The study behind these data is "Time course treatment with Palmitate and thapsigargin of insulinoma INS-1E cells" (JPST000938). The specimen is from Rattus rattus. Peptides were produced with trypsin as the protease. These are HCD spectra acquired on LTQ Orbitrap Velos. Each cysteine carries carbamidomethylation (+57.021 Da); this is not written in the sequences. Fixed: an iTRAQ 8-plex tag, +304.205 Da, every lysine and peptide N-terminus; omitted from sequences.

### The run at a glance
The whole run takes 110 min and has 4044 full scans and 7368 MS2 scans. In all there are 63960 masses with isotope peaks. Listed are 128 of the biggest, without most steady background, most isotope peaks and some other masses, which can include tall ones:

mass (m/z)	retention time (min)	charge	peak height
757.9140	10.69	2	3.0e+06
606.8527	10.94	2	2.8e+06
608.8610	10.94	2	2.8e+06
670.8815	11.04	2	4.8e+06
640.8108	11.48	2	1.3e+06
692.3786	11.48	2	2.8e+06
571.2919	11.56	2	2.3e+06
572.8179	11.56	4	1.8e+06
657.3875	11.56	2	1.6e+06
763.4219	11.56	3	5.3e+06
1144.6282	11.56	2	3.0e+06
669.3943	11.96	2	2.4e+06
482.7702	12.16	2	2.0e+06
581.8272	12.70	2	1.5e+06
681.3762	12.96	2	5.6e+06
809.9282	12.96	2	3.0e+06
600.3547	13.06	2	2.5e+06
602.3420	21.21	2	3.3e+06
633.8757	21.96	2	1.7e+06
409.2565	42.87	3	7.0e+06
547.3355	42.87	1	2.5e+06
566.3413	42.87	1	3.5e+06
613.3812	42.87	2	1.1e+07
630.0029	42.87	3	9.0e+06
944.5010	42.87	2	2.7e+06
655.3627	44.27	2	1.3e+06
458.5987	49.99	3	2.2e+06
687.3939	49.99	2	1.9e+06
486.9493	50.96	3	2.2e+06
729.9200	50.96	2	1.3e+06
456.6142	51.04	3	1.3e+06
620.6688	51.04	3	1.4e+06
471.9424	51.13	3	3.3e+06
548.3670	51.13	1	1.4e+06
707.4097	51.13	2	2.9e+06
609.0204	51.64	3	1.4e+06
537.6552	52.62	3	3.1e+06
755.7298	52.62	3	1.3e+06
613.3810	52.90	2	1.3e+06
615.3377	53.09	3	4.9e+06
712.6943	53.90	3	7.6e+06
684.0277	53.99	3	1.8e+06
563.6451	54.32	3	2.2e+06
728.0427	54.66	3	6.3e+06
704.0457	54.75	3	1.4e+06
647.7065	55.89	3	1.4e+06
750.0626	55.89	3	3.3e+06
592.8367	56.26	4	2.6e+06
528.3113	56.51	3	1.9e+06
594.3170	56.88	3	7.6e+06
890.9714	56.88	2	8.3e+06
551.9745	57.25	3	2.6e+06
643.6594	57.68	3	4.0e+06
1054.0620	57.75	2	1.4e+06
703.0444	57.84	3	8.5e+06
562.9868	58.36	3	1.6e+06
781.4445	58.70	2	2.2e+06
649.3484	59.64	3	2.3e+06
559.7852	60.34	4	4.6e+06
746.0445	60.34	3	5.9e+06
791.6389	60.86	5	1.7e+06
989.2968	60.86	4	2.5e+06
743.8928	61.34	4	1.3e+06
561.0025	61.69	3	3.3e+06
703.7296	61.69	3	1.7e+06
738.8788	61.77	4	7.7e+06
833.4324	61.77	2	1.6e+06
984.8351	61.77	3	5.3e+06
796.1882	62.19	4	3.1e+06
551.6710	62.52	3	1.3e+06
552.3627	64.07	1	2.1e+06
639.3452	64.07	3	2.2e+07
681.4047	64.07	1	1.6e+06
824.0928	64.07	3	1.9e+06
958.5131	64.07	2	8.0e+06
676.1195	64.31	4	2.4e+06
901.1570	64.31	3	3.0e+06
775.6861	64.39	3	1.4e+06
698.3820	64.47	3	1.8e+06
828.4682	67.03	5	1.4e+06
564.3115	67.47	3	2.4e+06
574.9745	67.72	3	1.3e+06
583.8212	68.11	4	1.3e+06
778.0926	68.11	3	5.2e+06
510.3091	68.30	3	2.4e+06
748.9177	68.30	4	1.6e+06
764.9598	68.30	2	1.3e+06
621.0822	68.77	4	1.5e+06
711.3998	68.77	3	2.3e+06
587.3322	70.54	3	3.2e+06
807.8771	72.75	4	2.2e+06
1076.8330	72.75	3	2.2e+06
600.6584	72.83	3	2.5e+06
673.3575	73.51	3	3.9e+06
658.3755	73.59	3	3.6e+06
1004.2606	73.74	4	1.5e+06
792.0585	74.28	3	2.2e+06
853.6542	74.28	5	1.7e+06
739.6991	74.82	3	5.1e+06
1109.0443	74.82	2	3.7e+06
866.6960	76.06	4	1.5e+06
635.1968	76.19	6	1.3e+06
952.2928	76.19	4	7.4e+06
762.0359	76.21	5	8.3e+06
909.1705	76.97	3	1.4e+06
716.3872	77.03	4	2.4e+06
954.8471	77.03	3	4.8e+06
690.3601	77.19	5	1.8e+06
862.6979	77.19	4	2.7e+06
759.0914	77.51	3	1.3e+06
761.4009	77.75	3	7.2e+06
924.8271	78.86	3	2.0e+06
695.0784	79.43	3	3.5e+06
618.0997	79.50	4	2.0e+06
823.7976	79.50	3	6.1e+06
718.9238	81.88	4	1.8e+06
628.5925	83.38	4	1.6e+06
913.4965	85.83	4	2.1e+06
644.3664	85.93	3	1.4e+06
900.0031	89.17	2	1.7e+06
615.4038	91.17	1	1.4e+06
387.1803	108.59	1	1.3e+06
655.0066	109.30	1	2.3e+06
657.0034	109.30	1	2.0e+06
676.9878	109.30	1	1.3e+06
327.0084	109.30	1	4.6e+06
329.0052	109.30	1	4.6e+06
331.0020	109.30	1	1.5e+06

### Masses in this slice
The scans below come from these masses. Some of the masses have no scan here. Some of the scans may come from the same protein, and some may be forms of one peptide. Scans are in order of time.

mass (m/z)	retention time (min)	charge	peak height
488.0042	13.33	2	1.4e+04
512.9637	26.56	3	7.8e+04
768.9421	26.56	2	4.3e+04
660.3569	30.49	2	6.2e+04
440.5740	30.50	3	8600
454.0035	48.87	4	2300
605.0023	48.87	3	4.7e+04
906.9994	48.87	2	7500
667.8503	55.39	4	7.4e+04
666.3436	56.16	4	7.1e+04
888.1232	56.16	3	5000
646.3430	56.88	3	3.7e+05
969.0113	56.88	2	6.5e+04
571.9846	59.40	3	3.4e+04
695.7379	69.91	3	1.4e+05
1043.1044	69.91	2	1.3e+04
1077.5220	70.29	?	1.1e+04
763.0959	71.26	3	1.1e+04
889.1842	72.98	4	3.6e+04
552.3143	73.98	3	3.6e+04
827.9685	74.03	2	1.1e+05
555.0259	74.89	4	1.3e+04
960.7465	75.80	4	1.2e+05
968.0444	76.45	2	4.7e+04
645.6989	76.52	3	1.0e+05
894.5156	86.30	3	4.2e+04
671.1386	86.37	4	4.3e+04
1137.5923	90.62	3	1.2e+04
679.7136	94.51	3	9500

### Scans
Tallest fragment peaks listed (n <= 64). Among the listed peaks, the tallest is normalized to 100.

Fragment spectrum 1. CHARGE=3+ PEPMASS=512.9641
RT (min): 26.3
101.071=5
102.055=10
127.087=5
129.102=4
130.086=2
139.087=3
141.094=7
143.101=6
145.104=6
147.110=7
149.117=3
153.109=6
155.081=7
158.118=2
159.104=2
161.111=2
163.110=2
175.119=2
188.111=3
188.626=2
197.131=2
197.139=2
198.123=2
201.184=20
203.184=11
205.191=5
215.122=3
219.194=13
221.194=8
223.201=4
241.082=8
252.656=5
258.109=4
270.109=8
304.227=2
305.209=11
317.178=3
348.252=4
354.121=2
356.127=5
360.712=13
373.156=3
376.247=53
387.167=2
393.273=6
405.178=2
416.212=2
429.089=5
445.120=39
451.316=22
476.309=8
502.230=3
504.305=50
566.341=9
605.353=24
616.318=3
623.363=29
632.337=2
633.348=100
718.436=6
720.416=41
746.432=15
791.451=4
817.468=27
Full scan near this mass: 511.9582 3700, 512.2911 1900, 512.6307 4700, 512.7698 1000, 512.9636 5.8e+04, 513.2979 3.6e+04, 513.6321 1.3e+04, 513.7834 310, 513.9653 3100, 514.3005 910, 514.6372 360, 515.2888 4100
Peak identities:
- y1 +K, 451.32
- y2 +D, 566.34
- y3 +G, 623.36
- y4 +P, 720.42
- y4 2+, 360.71
- y5 +A, 791.45
- b1 +A, 376.25
- b2 +Q, 504.31
- b3 +E, 633.35
- b4 +I, 746.43
- b5 +A, 817.47
- b3-NH3, 616.32
- a1, 348.25
- a2, 476.31
- a3, 605.35
- a4, 718.44
- internal PG-CO, 127.09
- internal PG, 155.08
- internal QE, 258.11
- internal PGD, 270.11
- immonium Q, 101.07
- immonium E, 102.06
- whole tag, 305.21
Proposed peptide: AQEIAPGDK [99%]

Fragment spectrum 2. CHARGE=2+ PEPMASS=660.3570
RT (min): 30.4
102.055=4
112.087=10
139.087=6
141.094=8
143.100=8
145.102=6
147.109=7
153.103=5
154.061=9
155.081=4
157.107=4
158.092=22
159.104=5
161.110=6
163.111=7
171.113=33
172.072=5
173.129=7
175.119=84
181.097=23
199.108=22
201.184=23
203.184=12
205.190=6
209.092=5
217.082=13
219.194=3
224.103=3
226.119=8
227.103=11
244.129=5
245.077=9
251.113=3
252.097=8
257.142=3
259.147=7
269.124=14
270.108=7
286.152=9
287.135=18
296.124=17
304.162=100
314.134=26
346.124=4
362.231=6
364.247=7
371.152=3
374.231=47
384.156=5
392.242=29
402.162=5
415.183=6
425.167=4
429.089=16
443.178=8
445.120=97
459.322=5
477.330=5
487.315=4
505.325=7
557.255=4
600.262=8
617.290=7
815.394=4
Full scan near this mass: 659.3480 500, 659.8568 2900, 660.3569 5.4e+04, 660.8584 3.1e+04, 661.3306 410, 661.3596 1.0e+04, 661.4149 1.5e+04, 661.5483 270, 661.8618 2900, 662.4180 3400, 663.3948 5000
Peak identities:
- y1 +R, 175.12
- y2 +E, 304.16
- y5 +PTD, 617.29
- y7 +PT, 815.39
- b1 +S, 392.24
- b2 +L, 505.33
- y1-H2O, 157.11
- y1-NH3, 158.09
- y2-H2O, 286.15
- y2-NH3, 287.14
- y3-NH3, 402.16
- y5-NH3, 600.26
- b2-H2O, 487.32
- a1, 364.25
- a2, 477.33
- internal PTD-H2O, 296.12
- internal PTD, 314.13
- internal TDE, 346.12
- internal TPTD, 415.18
- internal PTDE, 443.18
- immonium E, 102.06
- immonium R-NH3, 112.09
Proposed peptide: SLPTPTDER [99%]

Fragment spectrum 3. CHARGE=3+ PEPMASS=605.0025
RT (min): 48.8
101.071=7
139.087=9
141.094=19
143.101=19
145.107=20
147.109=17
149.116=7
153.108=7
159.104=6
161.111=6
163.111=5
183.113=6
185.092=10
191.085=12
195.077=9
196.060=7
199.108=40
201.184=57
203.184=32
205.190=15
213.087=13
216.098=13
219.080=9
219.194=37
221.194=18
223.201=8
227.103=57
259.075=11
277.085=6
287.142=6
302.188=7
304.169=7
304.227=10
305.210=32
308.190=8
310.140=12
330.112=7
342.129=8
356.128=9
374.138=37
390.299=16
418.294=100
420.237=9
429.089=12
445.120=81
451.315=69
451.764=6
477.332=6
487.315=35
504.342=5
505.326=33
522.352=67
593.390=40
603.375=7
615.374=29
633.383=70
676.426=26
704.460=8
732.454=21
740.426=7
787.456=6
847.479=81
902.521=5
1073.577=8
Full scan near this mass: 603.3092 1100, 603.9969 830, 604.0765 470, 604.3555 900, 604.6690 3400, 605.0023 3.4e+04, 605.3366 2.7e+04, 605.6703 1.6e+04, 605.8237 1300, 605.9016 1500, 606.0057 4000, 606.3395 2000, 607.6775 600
Peak identities:
- y1 +K, 451.32
- y2 +A, 522.35
- y3 +A, 593.39
- y4 +M[Oxidation], 740.43
- b1 +L, 418.29
- b2 +S, 505.33
- b3 +Q, 633.38
- b4 +V, 732.45
- b5 +D, 847.48
- b7 +PE, 1073.58
- y2-H2O, 504.34
- y4-CH4SO, 676.43
- y6-CH4SO, 902.52
- b2-H2O, 487.32
- b3-H2O, 615.37
- a1, 390.30
- a2, 477.33
- a4, 704.46
- internal DP-CO, 185.09
- internal M[Oxidation]A-CO, 191.09
- internal PE-CO, 199.11
- internal DP, 213.09
- internal SQ, 216.10
- internal M[Oxidation]A, 219.08
- internal PE, 227.10
- internal EM[Oxidation]-H2O, 259.08
- internal EM[Oxidation], 277.09
- internal DPE, 342.13
- internal PEM[Oxidation]-H2O, 356.13
- internal PEM[Oxidation], 374.14
- immonium Q, 101.07
- whole tag, 305.21
Proposed peptide: LSQVDPEM[Oxidation]AAK [99%]

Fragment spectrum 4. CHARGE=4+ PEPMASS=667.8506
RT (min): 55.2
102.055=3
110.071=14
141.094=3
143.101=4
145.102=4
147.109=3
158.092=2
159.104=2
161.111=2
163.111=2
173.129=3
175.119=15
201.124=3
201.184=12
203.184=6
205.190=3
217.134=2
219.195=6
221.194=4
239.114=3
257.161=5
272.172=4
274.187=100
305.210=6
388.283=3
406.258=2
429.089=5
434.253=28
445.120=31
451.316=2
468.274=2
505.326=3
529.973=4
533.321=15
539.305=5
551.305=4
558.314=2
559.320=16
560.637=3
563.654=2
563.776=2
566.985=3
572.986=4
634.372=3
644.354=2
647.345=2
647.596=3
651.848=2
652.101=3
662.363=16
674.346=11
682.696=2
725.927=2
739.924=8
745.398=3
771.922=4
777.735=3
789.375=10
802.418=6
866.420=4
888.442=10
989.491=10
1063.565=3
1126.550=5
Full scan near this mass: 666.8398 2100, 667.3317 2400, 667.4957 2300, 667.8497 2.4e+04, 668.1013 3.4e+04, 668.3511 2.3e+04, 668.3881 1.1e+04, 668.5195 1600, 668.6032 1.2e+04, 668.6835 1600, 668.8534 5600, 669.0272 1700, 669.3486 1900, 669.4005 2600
Peak identities:
- y1 +R, 175.12
- y2 +V, 274.19
- y5 +GLD, 559.32
- y6 +D, 674.35
- y7 +D, 789.38
- y8 +V, 888.44
- y9 +T, 989.49
- y10 +H, 1126.55
- y10 2+, 563.78
- b1 +E, 434.25
- b2 +V, 533.32
- b3 +E, 662.36
- b5 +M[Oxidation]G, 866.42
- b8 2+ +PFK, 771.92
- b9 3+ +H, 560.64
- y1-NH3, 158.09
- y2-NH3, 257.16
- b3-H2O, 644.35
- b4-CH4SO, 745.40
- b5-CH4SO, 802.42
- a1, 406.26
- a2, 505.33
- a3, 634.37
- p-CH4SO 4+, 651.85
- internal TV-CO, 173.13
- internal TV, 201.12
- internal HT, 239.11
- immonium E, 102.06
- immonium H, 110.07
- whole tag, 305.21
- p-CH4SO 4+ 13C, 652.10
Proposed peptide: EVEM[Oxidation]GPFKHTVDDGLDVR [99%]

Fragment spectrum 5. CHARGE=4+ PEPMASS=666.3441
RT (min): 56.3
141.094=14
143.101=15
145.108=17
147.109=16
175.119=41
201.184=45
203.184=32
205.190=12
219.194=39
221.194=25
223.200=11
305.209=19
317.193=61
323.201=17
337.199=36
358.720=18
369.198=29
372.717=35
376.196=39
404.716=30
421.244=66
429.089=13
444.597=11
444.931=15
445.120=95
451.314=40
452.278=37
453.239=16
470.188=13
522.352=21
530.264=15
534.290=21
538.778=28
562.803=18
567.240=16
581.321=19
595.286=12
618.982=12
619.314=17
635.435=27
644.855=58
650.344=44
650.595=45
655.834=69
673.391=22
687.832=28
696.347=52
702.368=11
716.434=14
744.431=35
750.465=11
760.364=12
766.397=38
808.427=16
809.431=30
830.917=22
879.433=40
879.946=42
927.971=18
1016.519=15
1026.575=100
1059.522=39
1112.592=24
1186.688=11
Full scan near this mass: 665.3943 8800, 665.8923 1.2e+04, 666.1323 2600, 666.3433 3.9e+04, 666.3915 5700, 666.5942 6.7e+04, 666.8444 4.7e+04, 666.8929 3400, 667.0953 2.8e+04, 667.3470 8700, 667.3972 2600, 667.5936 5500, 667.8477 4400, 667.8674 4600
Peak identities:
- y1 +R, 175.12
- y3 +AA, 317.19
- y5 +YD, 595.29
- y6 2+ +R, 376.20
- y9 2+ +PLD, 538.78
- y11 2+ +LV, 644.86
- y12 2+ +D, 702.37
- y14 2+ +GA, 766.40
- y15 2+ +E, 830.92
- y17 2+ +PP, 927.97
- y17 3+, 618.98
- b3 2+ +RM[Oxidation]E, 369.20
- b4 +A, 808.43
- b4 2+, 404.72
- b10 2+, 687.83
- y9-NH3, 1059.52
- y9-NH3 2+, 530.26
- b3-CH4SO, 673.39
- b4-CH4SO, 744.43
- p-CH4SO 4+, 650.34
- internal PEGAD, 470.19
- internal PPEGAD, 567.24
- internal PLDRYD, 760.36
- whole tag, 305.21
- y17 3+ 13C, 619.31
- p-CH4SO 4+ 13C, 650.60
Proposed peptide: RM[Oxidation]EAPPEGADLVPLDRYDAAR [99%]

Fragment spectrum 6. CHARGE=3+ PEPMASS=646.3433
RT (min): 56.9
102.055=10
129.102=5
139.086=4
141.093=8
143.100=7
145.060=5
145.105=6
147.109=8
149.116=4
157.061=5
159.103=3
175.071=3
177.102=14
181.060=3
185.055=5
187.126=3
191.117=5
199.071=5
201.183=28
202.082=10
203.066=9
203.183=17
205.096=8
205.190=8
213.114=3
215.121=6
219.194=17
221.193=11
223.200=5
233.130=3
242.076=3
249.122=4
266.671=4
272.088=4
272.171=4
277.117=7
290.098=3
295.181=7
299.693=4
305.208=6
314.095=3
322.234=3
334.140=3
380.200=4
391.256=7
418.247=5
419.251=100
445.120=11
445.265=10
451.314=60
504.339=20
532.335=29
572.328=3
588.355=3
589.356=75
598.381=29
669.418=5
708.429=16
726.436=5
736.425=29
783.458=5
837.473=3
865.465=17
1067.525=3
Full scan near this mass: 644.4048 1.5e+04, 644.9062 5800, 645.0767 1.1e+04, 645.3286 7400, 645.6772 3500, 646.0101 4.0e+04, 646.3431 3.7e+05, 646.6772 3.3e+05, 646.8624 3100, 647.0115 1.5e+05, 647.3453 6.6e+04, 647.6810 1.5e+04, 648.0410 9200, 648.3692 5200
Peak identities:
- y1 +K, 451.31
- y2 +F, 598.38
- y2 2+, 299.69
- y3 +A, 669.42
- y4 +G, 726.44
- y5 +G, 783.46
- b1 +N, 419.25
- b2 +I, 532.34
- b3 +G, 589.36
- b4 +F, 736.43
- b5 +E, 865.47
- b7 +SD, 1067.53
- y4-H2O, 708.43
- b3-NH3, 572.33
- a1, 391.26
- a2, 504.34
- a5, 837.47
- internal SG, 145.06
- internal SD-CO, 175.07
- internal GF-CO, 177.10
- internal SD-H2O, 185.06
- internal SGG, 202.08
- internal SD, 203.07
- internal GF, 205.10
- internal FE-CO, 249.12
- internal SDS-H2O, 272.09
- internal FE, 277.12
- internal SDS, 290.10
- internal GFE, 334.14
- immonium E, 102.06
- whole tag, 305.21
Proposed peptide: NIGFESDSGGAFK [99%]

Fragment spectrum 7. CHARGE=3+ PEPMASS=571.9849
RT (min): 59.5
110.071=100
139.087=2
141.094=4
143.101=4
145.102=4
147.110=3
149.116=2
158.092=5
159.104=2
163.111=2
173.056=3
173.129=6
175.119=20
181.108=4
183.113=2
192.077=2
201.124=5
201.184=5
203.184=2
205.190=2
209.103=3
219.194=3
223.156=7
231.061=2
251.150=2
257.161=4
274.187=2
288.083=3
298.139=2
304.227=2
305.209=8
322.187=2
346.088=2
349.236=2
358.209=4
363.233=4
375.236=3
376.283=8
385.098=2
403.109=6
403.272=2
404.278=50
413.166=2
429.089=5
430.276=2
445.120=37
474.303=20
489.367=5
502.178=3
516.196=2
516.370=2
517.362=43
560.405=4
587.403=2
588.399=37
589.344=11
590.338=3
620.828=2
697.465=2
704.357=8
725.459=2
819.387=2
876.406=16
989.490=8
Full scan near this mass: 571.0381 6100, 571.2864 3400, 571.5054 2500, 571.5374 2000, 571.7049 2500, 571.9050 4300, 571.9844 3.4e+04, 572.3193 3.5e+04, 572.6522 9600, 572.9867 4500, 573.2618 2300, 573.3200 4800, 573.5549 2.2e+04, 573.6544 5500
Peak identities:
- y1 +R, 175.12
- y2 +V, 274.19
- y3 +T, 375.24
- y4 +V, 474.30
- y6 +DD, 704.36
- y7 +D, 819.39
- y8 +G, 876.41
- y9 +I, 989.49
- b1 +V, 404.28
- b2 +L, 517.36
- b3 +A, 588.40
- b4 +H, 725.46
- b4 2+, 363.23
- b9 2+, 620.83
- y1-NH3, 158.09
- y2-NH3, 257.16
- y3-NH3, 358.21
- a1, 376.28
- a2, 489.37
- a3, 560.41
- a4, 697.47
- internal GD, 173.06
- internal VT-CO, 173.13
- internal AH-CO, 181.11
- internal VT-H2O, 183.11
- internal VT, 201.12
- internal AH, 209.10
- internal HI-CO, 223.16
- internal DD, 231.06
- internal HI, 251.15
- internal GDD, 288.08
- internal LAH, 322.19
- internal DDD, 346.09
- internal GDDD, 403.11
- immonium H, 110.07
- whole tag, 305.21
Proposed peptide: VLAHIGDDDVTVR [99%]

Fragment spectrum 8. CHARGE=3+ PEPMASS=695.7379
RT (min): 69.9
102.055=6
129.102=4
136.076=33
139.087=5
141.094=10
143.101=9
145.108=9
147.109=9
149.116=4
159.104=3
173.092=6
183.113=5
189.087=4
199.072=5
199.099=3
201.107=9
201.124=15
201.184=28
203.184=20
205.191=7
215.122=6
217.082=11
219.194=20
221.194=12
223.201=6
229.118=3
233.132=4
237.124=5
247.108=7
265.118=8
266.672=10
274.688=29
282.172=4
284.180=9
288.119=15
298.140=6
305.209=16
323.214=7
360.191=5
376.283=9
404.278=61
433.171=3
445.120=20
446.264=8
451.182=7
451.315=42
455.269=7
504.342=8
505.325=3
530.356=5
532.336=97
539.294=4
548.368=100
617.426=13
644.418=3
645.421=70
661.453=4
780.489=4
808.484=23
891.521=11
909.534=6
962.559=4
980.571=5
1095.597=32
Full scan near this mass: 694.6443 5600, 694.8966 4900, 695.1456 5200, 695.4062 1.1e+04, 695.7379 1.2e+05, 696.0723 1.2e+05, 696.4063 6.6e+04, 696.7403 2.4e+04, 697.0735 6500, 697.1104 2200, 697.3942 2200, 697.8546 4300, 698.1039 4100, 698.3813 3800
Peak identities:
- y1 +K, 451.32
- y2 +P, 548.37
- y2 2+, 274.69
- y3 +I, 661.45
- b1 +V, 404.28
- b2 +Q, 532.34
- b3 +I, 645.42
- b4 +Y, 808.48
- b5 +T, 909.53
- b6 +A, 980.57
- b7 +D, 1095.60
- y2-H2O, 530.36
- y3-NH3, 644.42
- b5-H2O, 891.52
- b6-H2O, 962.56
- a1, 376.28
- a2, 504.34
- a3, 617.43
- a4, 780.49
- internal TA, 173.09
- internal IS-H2O, 183.11
- internal SE-CO, 189.09
- internal SE-H2O, 199.07
- internal IS, 201.12
- internal SE, 217.08
- internal DI, 229.12
- internal YT-CO, 237.12
- internal YT-H2O, 247.11
- internal YT, 265.12
- internal TAD, 288.12
- internal YTAD, 451.18
- immonium E, 102.06
- immonium Y, 136.08
- whole tag, 305.21
Proposed peptide: VQIYTADISEIPK [99%]

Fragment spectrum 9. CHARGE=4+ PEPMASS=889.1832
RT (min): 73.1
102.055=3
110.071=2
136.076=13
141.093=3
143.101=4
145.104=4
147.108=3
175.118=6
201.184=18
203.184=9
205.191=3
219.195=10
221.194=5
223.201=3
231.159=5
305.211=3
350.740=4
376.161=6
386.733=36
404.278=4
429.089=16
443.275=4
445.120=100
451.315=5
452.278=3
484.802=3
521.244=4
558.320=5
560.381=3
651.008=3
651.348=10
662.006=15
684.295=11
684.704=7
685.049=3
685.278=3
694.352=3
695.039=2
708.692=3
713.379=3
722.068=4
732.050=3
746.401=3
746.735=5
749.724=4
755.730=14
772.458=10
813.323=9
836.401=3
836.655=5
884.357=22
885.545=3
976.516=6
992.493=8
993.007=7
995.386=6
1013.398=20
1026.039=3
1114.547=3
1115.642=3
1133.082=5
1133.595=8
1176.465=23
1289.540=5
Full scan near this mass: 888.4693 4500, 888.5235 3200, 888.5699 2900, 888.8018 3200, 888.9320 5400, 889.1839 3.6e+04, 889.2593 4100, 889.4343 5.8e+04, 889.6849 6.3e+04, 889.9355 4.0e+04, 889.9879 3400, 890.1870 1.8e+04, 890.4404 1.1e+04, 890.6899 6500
Peak identities: -
Proposed peptide: unknown

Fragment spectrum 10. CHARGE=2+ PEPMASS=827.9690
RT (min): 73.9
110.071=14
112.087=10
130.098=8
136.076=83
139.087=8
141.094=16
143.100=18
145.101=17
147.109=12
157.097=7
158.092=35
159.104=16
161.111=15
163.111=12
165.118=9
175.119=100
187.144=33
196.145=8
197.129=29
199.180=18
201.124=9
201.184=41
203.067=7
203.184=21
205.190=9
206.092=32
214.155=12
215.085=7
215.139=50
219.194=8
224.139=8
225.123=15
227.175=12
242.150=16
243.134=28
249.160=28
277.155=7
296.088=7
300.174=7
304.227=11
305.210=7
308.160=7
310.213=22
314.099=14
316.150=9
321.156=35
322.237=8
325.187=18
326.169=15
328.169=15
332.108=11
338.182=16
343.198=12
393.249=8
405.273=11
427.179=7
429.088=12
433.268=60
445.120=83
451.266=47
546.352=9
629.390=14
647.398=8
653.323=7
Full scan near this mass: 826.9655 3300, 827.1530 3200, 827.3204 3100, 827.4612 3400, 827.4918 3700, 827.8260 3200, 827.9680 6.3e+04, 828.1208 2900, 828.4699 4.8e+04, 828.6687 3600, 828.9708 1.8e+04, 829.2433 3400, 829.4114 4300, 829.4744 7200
Peak identities:
- y1 +R, 175.12
- y2 +Y, 338.18
- y3 +L, 451.27
- y5 +SD, 653.32
- b1 +Q, 433.27
- b2 +L, 546.35
- b3 +T, 647.40
- y1-NH3, 158.09
- y2-NH3, 321.16
- b3-H2O, 629.39
- a1, 405.27
- internal ESD-H2O, 314.10
- internal SDL, 316.15
- internal ESD, 332.11
- immonium R-NH3, 112.09
- immonium Y, 136.08
- whole tag, 305.21
Proposed peptide: QLTLLESDLYR [99%]

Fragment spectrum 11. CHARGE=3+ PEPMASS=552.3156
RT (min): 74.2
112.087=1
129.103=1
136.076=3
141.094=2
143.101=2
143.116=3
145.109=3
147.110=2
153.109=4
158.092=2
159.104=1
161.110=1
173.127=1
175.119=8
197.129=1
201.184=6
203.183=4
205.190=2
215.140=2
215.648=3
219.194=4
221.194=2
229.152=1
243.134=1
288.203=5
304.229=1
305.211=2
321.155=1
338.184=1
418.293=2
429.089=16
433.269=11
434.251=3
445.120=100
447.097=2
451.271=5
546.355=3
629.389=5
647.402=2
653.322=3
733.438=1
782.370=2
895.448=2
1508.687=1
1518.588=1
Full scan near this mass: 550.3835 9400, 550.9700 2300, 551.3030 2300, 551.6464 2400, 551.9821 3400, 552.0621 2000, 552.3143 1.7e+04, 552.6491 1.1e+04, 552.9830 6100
Same neutral mass as scan 10, at another charge and at about the same time. Shared peaks include scan 10's b1, b2, b3, y1, y2, y3 and y5.
Peak identities:
- y1 +R, 175.12
- y2 +Y, 338.18
- y3 +L, 451.27
- y5 +SD, 653.32
- y6 +E, 782.37
- y7 +L, 895.45
- b1 +Q, 433.27
- b2 +L, 546.36
- b3 +T, 647.40
- y1-NH3, 158.09
- y2-NH3, 321.16
- y3-NH3, 434.25
- b3-H2O, 629.39
- immonium R-NH3, 112.09
- immonium Y, 136.08
- whole tag, 305.21
Proposed peptide: QLTLLESDLYR [99%]

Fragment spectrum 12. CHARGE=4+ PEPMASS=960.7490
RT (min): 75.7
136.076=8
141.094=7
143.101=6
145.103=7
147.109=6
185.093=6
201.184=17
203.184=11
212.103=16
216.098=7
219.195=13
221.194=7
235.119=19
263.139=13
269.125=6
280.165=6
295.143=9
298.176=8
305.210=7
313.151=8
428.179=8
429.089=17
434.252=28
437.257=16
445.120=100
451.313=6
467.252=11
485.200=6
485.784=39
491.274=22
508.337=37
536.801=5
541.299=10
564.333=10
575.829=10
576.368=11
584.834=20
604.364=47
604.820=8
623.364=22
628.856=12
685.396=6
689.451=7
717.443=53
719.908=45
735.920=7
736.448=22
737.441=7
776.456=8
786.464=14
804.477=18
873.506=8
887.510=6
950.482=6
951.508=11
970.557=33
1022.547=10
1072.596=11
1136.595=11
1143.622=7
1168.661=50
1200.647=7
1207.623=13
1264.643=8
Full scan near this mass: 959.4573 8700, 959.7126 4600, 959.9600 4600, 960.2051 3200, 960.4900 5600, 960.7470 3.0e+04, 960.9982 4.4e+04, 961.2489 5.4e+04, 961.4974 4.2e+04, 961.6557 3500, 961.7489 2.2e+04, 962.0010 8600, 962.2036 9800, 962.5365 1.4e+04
Peak identities:
- y1 +K, 451.31
- y2 +G, 508.34
- y3 +D, 623.36
- y4 +L, 736.45
- y5 +H, 873.51
- y5 2+, 437.26
- y6 +P, 970.56
- y6 2+, 485.78
- y8 +PT, 1168.66
- y8 2+, 584.83
- b1 +E, 434.25
- b2 +G, 491.27
- b3 +L, 604.36
- b4 +L, 717.44
- b5 +S, 804.48
- b6 +M[Oxidation], 951.51
- b7 +A, 1022.55
- b8 +N, 1136.60
- b9 +A, 1207.62
- b10 +G, 1264.64
- y8-H2O 2+, 575.83
- b5-H2O, 786.46
- b6-CH4SO, 887.51
- b8-CH4SO, 1072.60
- b9-CH4SO, 1143.62
- b10-CH4SO, 1200.65
- a3, 576.37
- a4, 689.45
- internal PN, 212.10
- internal NT, 216.10
- internal PH, 235.12
- internal GPN, 269.13
- internal TVP-H2O, 280.17
- internal FF, 295.14
- internal TVP, 298.18
- internal PNT, 313.15
- internal PNTN[Deamidated], 428.18
- internal PNTN[Deamidated]G, 485.20
- whole tag, 305.21
- y4 13C, 737.44
Proposed peptide: EGLLSM[Oxidation]ANAGPNTN[Deamidated]GSQFFITTVPTPHLDGK [55%]; EGLLSM[Oxidation]ANAGPNTNGSQFFITTVPTPHLDGK at M+1 [20%]; EGLLSM[Oxidation]ANAGPN[Deamidated]TNGSQFFITTVPTPHLDGK [10%]; none of these [15%]
The 1 Da shift has two readings: isotope or deamidation.

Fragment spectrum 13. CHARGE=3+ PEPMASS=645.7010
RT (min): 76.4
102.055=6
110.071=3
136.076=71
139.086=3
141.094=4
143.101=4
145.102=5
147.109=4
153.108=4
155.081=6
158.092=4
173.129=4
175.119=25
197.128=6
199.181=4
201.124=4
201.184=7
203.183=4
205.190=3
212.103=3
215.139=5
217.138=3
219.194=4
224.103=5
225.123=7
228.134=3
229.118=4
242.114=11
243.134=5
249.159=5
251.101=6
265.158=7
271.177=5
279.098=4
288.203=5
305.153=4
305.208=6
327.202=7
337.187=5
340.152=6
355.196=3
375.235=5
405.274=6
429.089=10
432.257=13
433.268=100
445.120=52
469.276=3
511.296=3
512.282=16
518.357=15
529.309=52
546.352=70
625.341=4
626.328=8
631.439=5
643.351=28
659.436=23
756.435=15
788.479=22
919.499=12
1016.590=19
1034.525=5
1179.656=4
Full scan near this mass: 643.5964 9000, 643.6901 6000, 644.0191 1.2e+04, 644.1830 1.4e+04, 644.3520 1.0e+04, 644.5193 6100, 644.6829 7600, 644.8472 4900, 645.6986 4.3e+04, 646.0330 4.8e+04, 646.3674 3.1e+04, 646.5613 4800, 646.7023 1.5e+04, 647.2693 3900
Peak identities:
- y1 +R, 175.12
- y2 +I, 288.20
- y3 +S, 375.24
- y4 +G, 432.26
- y5 +P, 529.31
- y5 2+, 265.16
- y6 +N, 643.35
- y7 +L, 756.44
- y8 +Y, 919.50
- y9 +D, 1034.53
- b1 +Q, 433.27
- b2 +L, 546.35
- b3 +I, 659.44
- b4 +E, 788.48
- b6 +LD, 1016.59
- b7 +Y, 1179.66
- y1-NH3, 158.09
- y2-NH3, 271.18
- y5-H2O, 511.30
- y5-NH3, 512.28
- y6-H2O, 625.34
- y6-NH3, 626.33
- a1, 405.27
- a2, 518.36
- a3, 631.44
- internal PG, 155.08
- internal SI-CO, 173.13
- internal SI, 201.12
- internal NP, 212.10
- internal IE-CO, 215.14
- internal PGS-H2O, 224.10
- internal IE-H2O, 225.12
- internal LN, 228.13
- internal LD, 229.12
- internal PGS, 242.11
- internal IE, 243.13
- internal DY-CO, 251.10
- internal DY, 279.10
- internal PGSI, 355.20
- immonium E, 102.06
- immonium Y, 136.08
- whole tag, 305.21
Proposed peptide: QLIELDYLNPGSIR [99%]

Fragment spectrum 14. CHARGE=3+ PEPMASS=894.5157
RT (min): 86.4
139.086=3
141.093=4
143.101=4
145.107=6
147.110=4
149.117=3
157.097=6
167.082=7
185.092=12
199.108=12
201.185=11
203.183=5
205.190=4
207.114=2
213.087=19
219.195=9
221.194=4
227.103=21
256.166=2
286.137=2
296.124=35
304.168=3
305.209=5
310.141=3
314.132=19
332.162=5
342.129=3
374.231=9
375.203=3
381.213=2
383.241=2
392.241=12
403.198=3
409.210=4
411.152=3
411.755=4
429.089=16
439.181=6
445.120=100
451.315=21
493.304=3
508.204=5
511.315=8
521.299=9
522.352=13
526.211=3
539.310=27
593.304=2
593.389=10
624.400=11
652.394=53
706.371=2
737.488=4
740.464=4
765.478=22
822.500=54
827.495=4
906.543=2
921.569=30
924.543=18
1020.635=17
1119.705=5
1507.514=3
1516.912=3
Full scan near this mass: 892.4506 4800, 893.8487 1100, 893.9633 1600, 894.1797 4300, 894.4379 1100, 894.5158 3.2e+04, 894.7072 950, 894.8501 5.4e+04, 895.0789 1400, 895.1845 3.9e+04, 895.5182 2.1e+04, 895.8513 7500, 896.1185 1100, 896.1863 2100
Peak identities:
- y1 +K, 451.32
- y2 +A, 522.35
- y3 +A, 593.39
- y4 +F, 740.46
- y5 +S, 827.50
- y6 +P, 924.54
- b1 +S, 392.24
- b2 +F, 539.31
- b3 +L, 652.39
- b4 +I, 765.48
- b5 +G, 822.50
- b6 +V, 921.57
- b7 +V, 1020.64
- b8 +V, 1119.71
- b2-H2O, 521.30
- a2, 511.32
- a3, 624.40
- a4, 737.49
- internal GV, 157.10
- internal PS-H2O, 167.08
- internal PS, 185.09
- internal PE-CO, 199.11
- internal PD, 213.09
- internal PE, 227.10
- internal GVV, 256.17
- internal PES-H2O, 296.12
- internal PDP, 310.14
- internal PES, 314.13
- internal PSF, 332.16
- internal DPE, 342.13
- internal PSFA, 403.20
- internal VPDP, 409.21
- internal PDPE, 439.18
- internal PDPES, 526.21
- whole tag, 305.21
Proposed peptide: SFLIGVVVPDPESLPSFAAK [99%]

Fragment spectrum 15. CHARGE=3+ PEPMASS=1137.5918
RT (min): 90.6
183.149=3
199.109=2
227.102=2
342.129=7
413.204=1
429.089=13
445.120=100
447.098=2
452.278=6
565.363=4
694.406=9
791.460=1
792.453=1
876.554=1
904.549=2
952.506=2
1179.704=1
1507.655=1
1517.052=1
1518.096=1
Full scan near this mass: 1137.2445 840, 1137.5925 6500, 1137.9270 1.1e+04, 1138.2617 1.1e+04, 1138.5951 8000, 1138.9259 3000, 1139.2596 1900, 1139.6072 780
Peak identities:
- b1 +F, 452.28
- b2 +L, 565.36
- b3 +E, 694.41
- b4 +P, 791.46
- b5 +I, 904.55
- y8-CH4SO, 952.51
- a5, 876.55
- b4 13C, 792.45
Proposed peptide: FLEPIFQPTPEDVTISYLPLAHM[Oxidation]FER [60%]; none of these [40%]

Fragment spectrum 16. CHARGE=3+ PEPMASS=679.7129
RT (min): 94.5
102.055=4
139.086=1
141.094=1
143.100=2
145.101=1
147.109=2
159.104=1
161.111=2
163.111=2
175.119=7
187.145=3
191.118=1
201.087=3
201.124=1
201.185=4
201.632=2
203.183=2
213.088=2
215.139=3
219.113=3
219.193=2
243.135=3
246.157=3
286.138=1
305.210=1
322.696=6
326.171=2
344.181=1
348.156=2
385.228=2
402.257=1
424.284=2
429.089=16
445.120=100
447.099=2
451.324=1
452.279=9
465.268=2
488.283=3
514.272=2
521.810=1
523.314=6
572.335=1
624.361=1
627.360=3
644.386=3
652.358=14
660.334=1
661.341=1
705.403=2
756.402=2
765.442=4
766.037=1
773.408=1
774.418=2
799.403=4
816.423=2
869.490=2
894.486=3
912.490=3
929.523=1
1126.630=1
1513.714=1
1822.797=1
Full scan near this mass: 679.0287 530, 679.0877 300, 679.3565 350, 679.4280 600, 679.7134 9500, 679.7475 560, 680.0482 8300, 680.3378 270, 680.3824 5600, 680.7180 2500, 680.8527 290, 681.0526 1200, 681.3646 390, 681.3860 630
Peak identities:
- y1 +R, 175.12
- y2 +A, 246.16
- y3 +R, 402.26
- y3 2+, 201.63
- y5 +IE, 644.39
- y5 2+, 322.70
- y7 +GD, 816.42
- y8 +L, 929.52
- y8 2+, 465.27
- y9 2+ +I, 521.81
- y10 2+ +T, 572.34
- b1 +F, 452.28
- b2 +A, 523.31
- b3 +E, 652.36
- b4 +L, 765.44
- b5 +E, 894.49
- y3-NH3, 385.23
- y4-NH3, 514.27
- y5-NH3, 627.36
- y7-NH3, 799.40
- y8-NH3, 912.49
- y10-NH3, 1126.63
- a1, 424.28
- a3, 624.36
- internal LGD, 286.14
- internal LET-H2O, 326.17
- internal LET, 344.18
- immonium E, 102.06
- whole tag, 305.21
Proposed peptide: FAELETILGDIERAR [99%]

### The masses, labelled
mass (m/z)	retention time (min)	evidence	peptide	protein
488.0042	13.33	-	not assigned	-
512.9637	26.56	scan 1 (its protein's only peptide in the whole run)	AQEIAPGDK	Ppid (rests on one peptide)
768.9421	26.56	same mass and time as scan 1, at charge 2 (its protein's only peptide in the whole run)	AQEIAPGDK	Ppid (rests on one peptide)
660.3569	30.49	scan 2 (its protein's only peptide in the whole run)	SLPTPTDER	Prrc2c (rests on one peptide)
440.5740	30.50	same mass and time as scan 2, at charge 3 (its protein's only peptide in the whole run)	SLPTPTDER	Prrc2c (rests on one peptide)
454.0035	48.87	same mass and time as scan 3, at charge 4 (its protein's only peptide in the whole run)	LSQVDPEM[Oxidation]AAK	Trit1 (rests on one peptide)
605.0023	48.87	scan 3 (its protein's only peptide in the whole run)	LSQVDPEM[Oxidation]AAK	Trit1 (rests on one peptide)
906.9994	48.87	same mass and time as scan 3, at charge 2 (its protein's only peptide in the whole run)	LSQVDPEM[Oxidation]AAK	Trit1 (rests on one peptide)
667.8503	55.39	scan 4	EVEM[Oxidation]GPFKHTVDDGLDVR	Cand2
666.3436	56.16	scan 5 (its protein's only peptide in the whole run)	RM[Oxidation]EAPPEGADLVPLDRYDAAR	Camsap1 (rests on one peptide)
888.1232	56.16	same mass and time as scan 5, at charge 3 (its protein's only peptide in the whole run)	RM[Oxidation]EAPPEGADLVPLDRYDAAR	Camsap1 (rests on one peptide)
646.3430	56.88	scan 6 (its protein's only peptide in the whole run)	NIGFESDSGGAFK	Nup50 (rests on one peptide)
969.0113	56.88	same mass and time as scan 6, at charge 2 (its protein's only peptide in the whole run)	NIGFESDSGGAFK	Nup50 (rests on one peptide)
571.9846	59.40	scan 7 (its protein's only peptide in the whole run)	VLAHIGDDDVTVR	Adam17 (rests on one peptide)
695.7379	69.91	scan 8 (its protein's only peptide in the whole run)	VQIYTADISEIPK	Nsd2 (rests on one peptide)
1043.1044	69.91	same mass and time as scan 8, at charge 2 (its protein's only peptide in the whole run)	VQIYTADISEIPK	Nsd2 (rests on one peptide)
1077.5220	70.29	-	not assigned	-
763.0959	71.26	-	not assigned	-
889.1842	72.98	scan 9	not assigned	-
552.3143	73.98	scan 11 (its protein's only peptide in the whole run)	QLTLLESDLYR	Sos1 (rests on one peptide)
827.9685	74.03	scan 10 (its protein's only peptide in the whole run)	QLTLLESDLYR	Sos1 (rests on one peptide)
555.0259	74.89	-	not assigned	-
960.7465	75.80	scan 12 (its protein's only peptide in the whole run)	EGLLSM[Oxidation]ANAGPNTN[Deamidated]GSQFFITTVPTPHLDGK (uncertain)	Ppid (rests on one peptide)
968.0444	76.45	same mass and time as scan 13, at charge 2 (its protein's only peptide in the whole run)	QLIELDYLNPGSIR	Ddx20 (rests on one peptide)
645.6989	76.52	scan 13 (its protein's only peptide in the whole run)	QLIELDYLNPGSIR	Ddx20 (rests on one peptide)
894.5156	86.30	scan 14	SFLIGVVVPDPESLPSFAAK	Acsl5
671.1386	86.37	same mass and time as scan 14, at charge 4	SFLIGVVVPDPESLPSFAAK	Acsl5
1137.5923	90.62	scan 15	FLEPIFQPTPEDVTISYLPLAHM[Oxidation]FER (uncertain)	Acsl5, if the peptide is right
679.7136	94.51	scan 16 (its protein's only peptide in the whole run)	FAELETILGDIERAR	Crnkl1 (rests on one peptide)

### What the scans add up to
- Scans 1 and 12: 2 peptides of Peptidyl-prolyl cis-trans isomerase D (Ppid, Q6DGG0, Rattus norvegicus). These scans cover residues 115-145 and 333-341 of its 370 residues.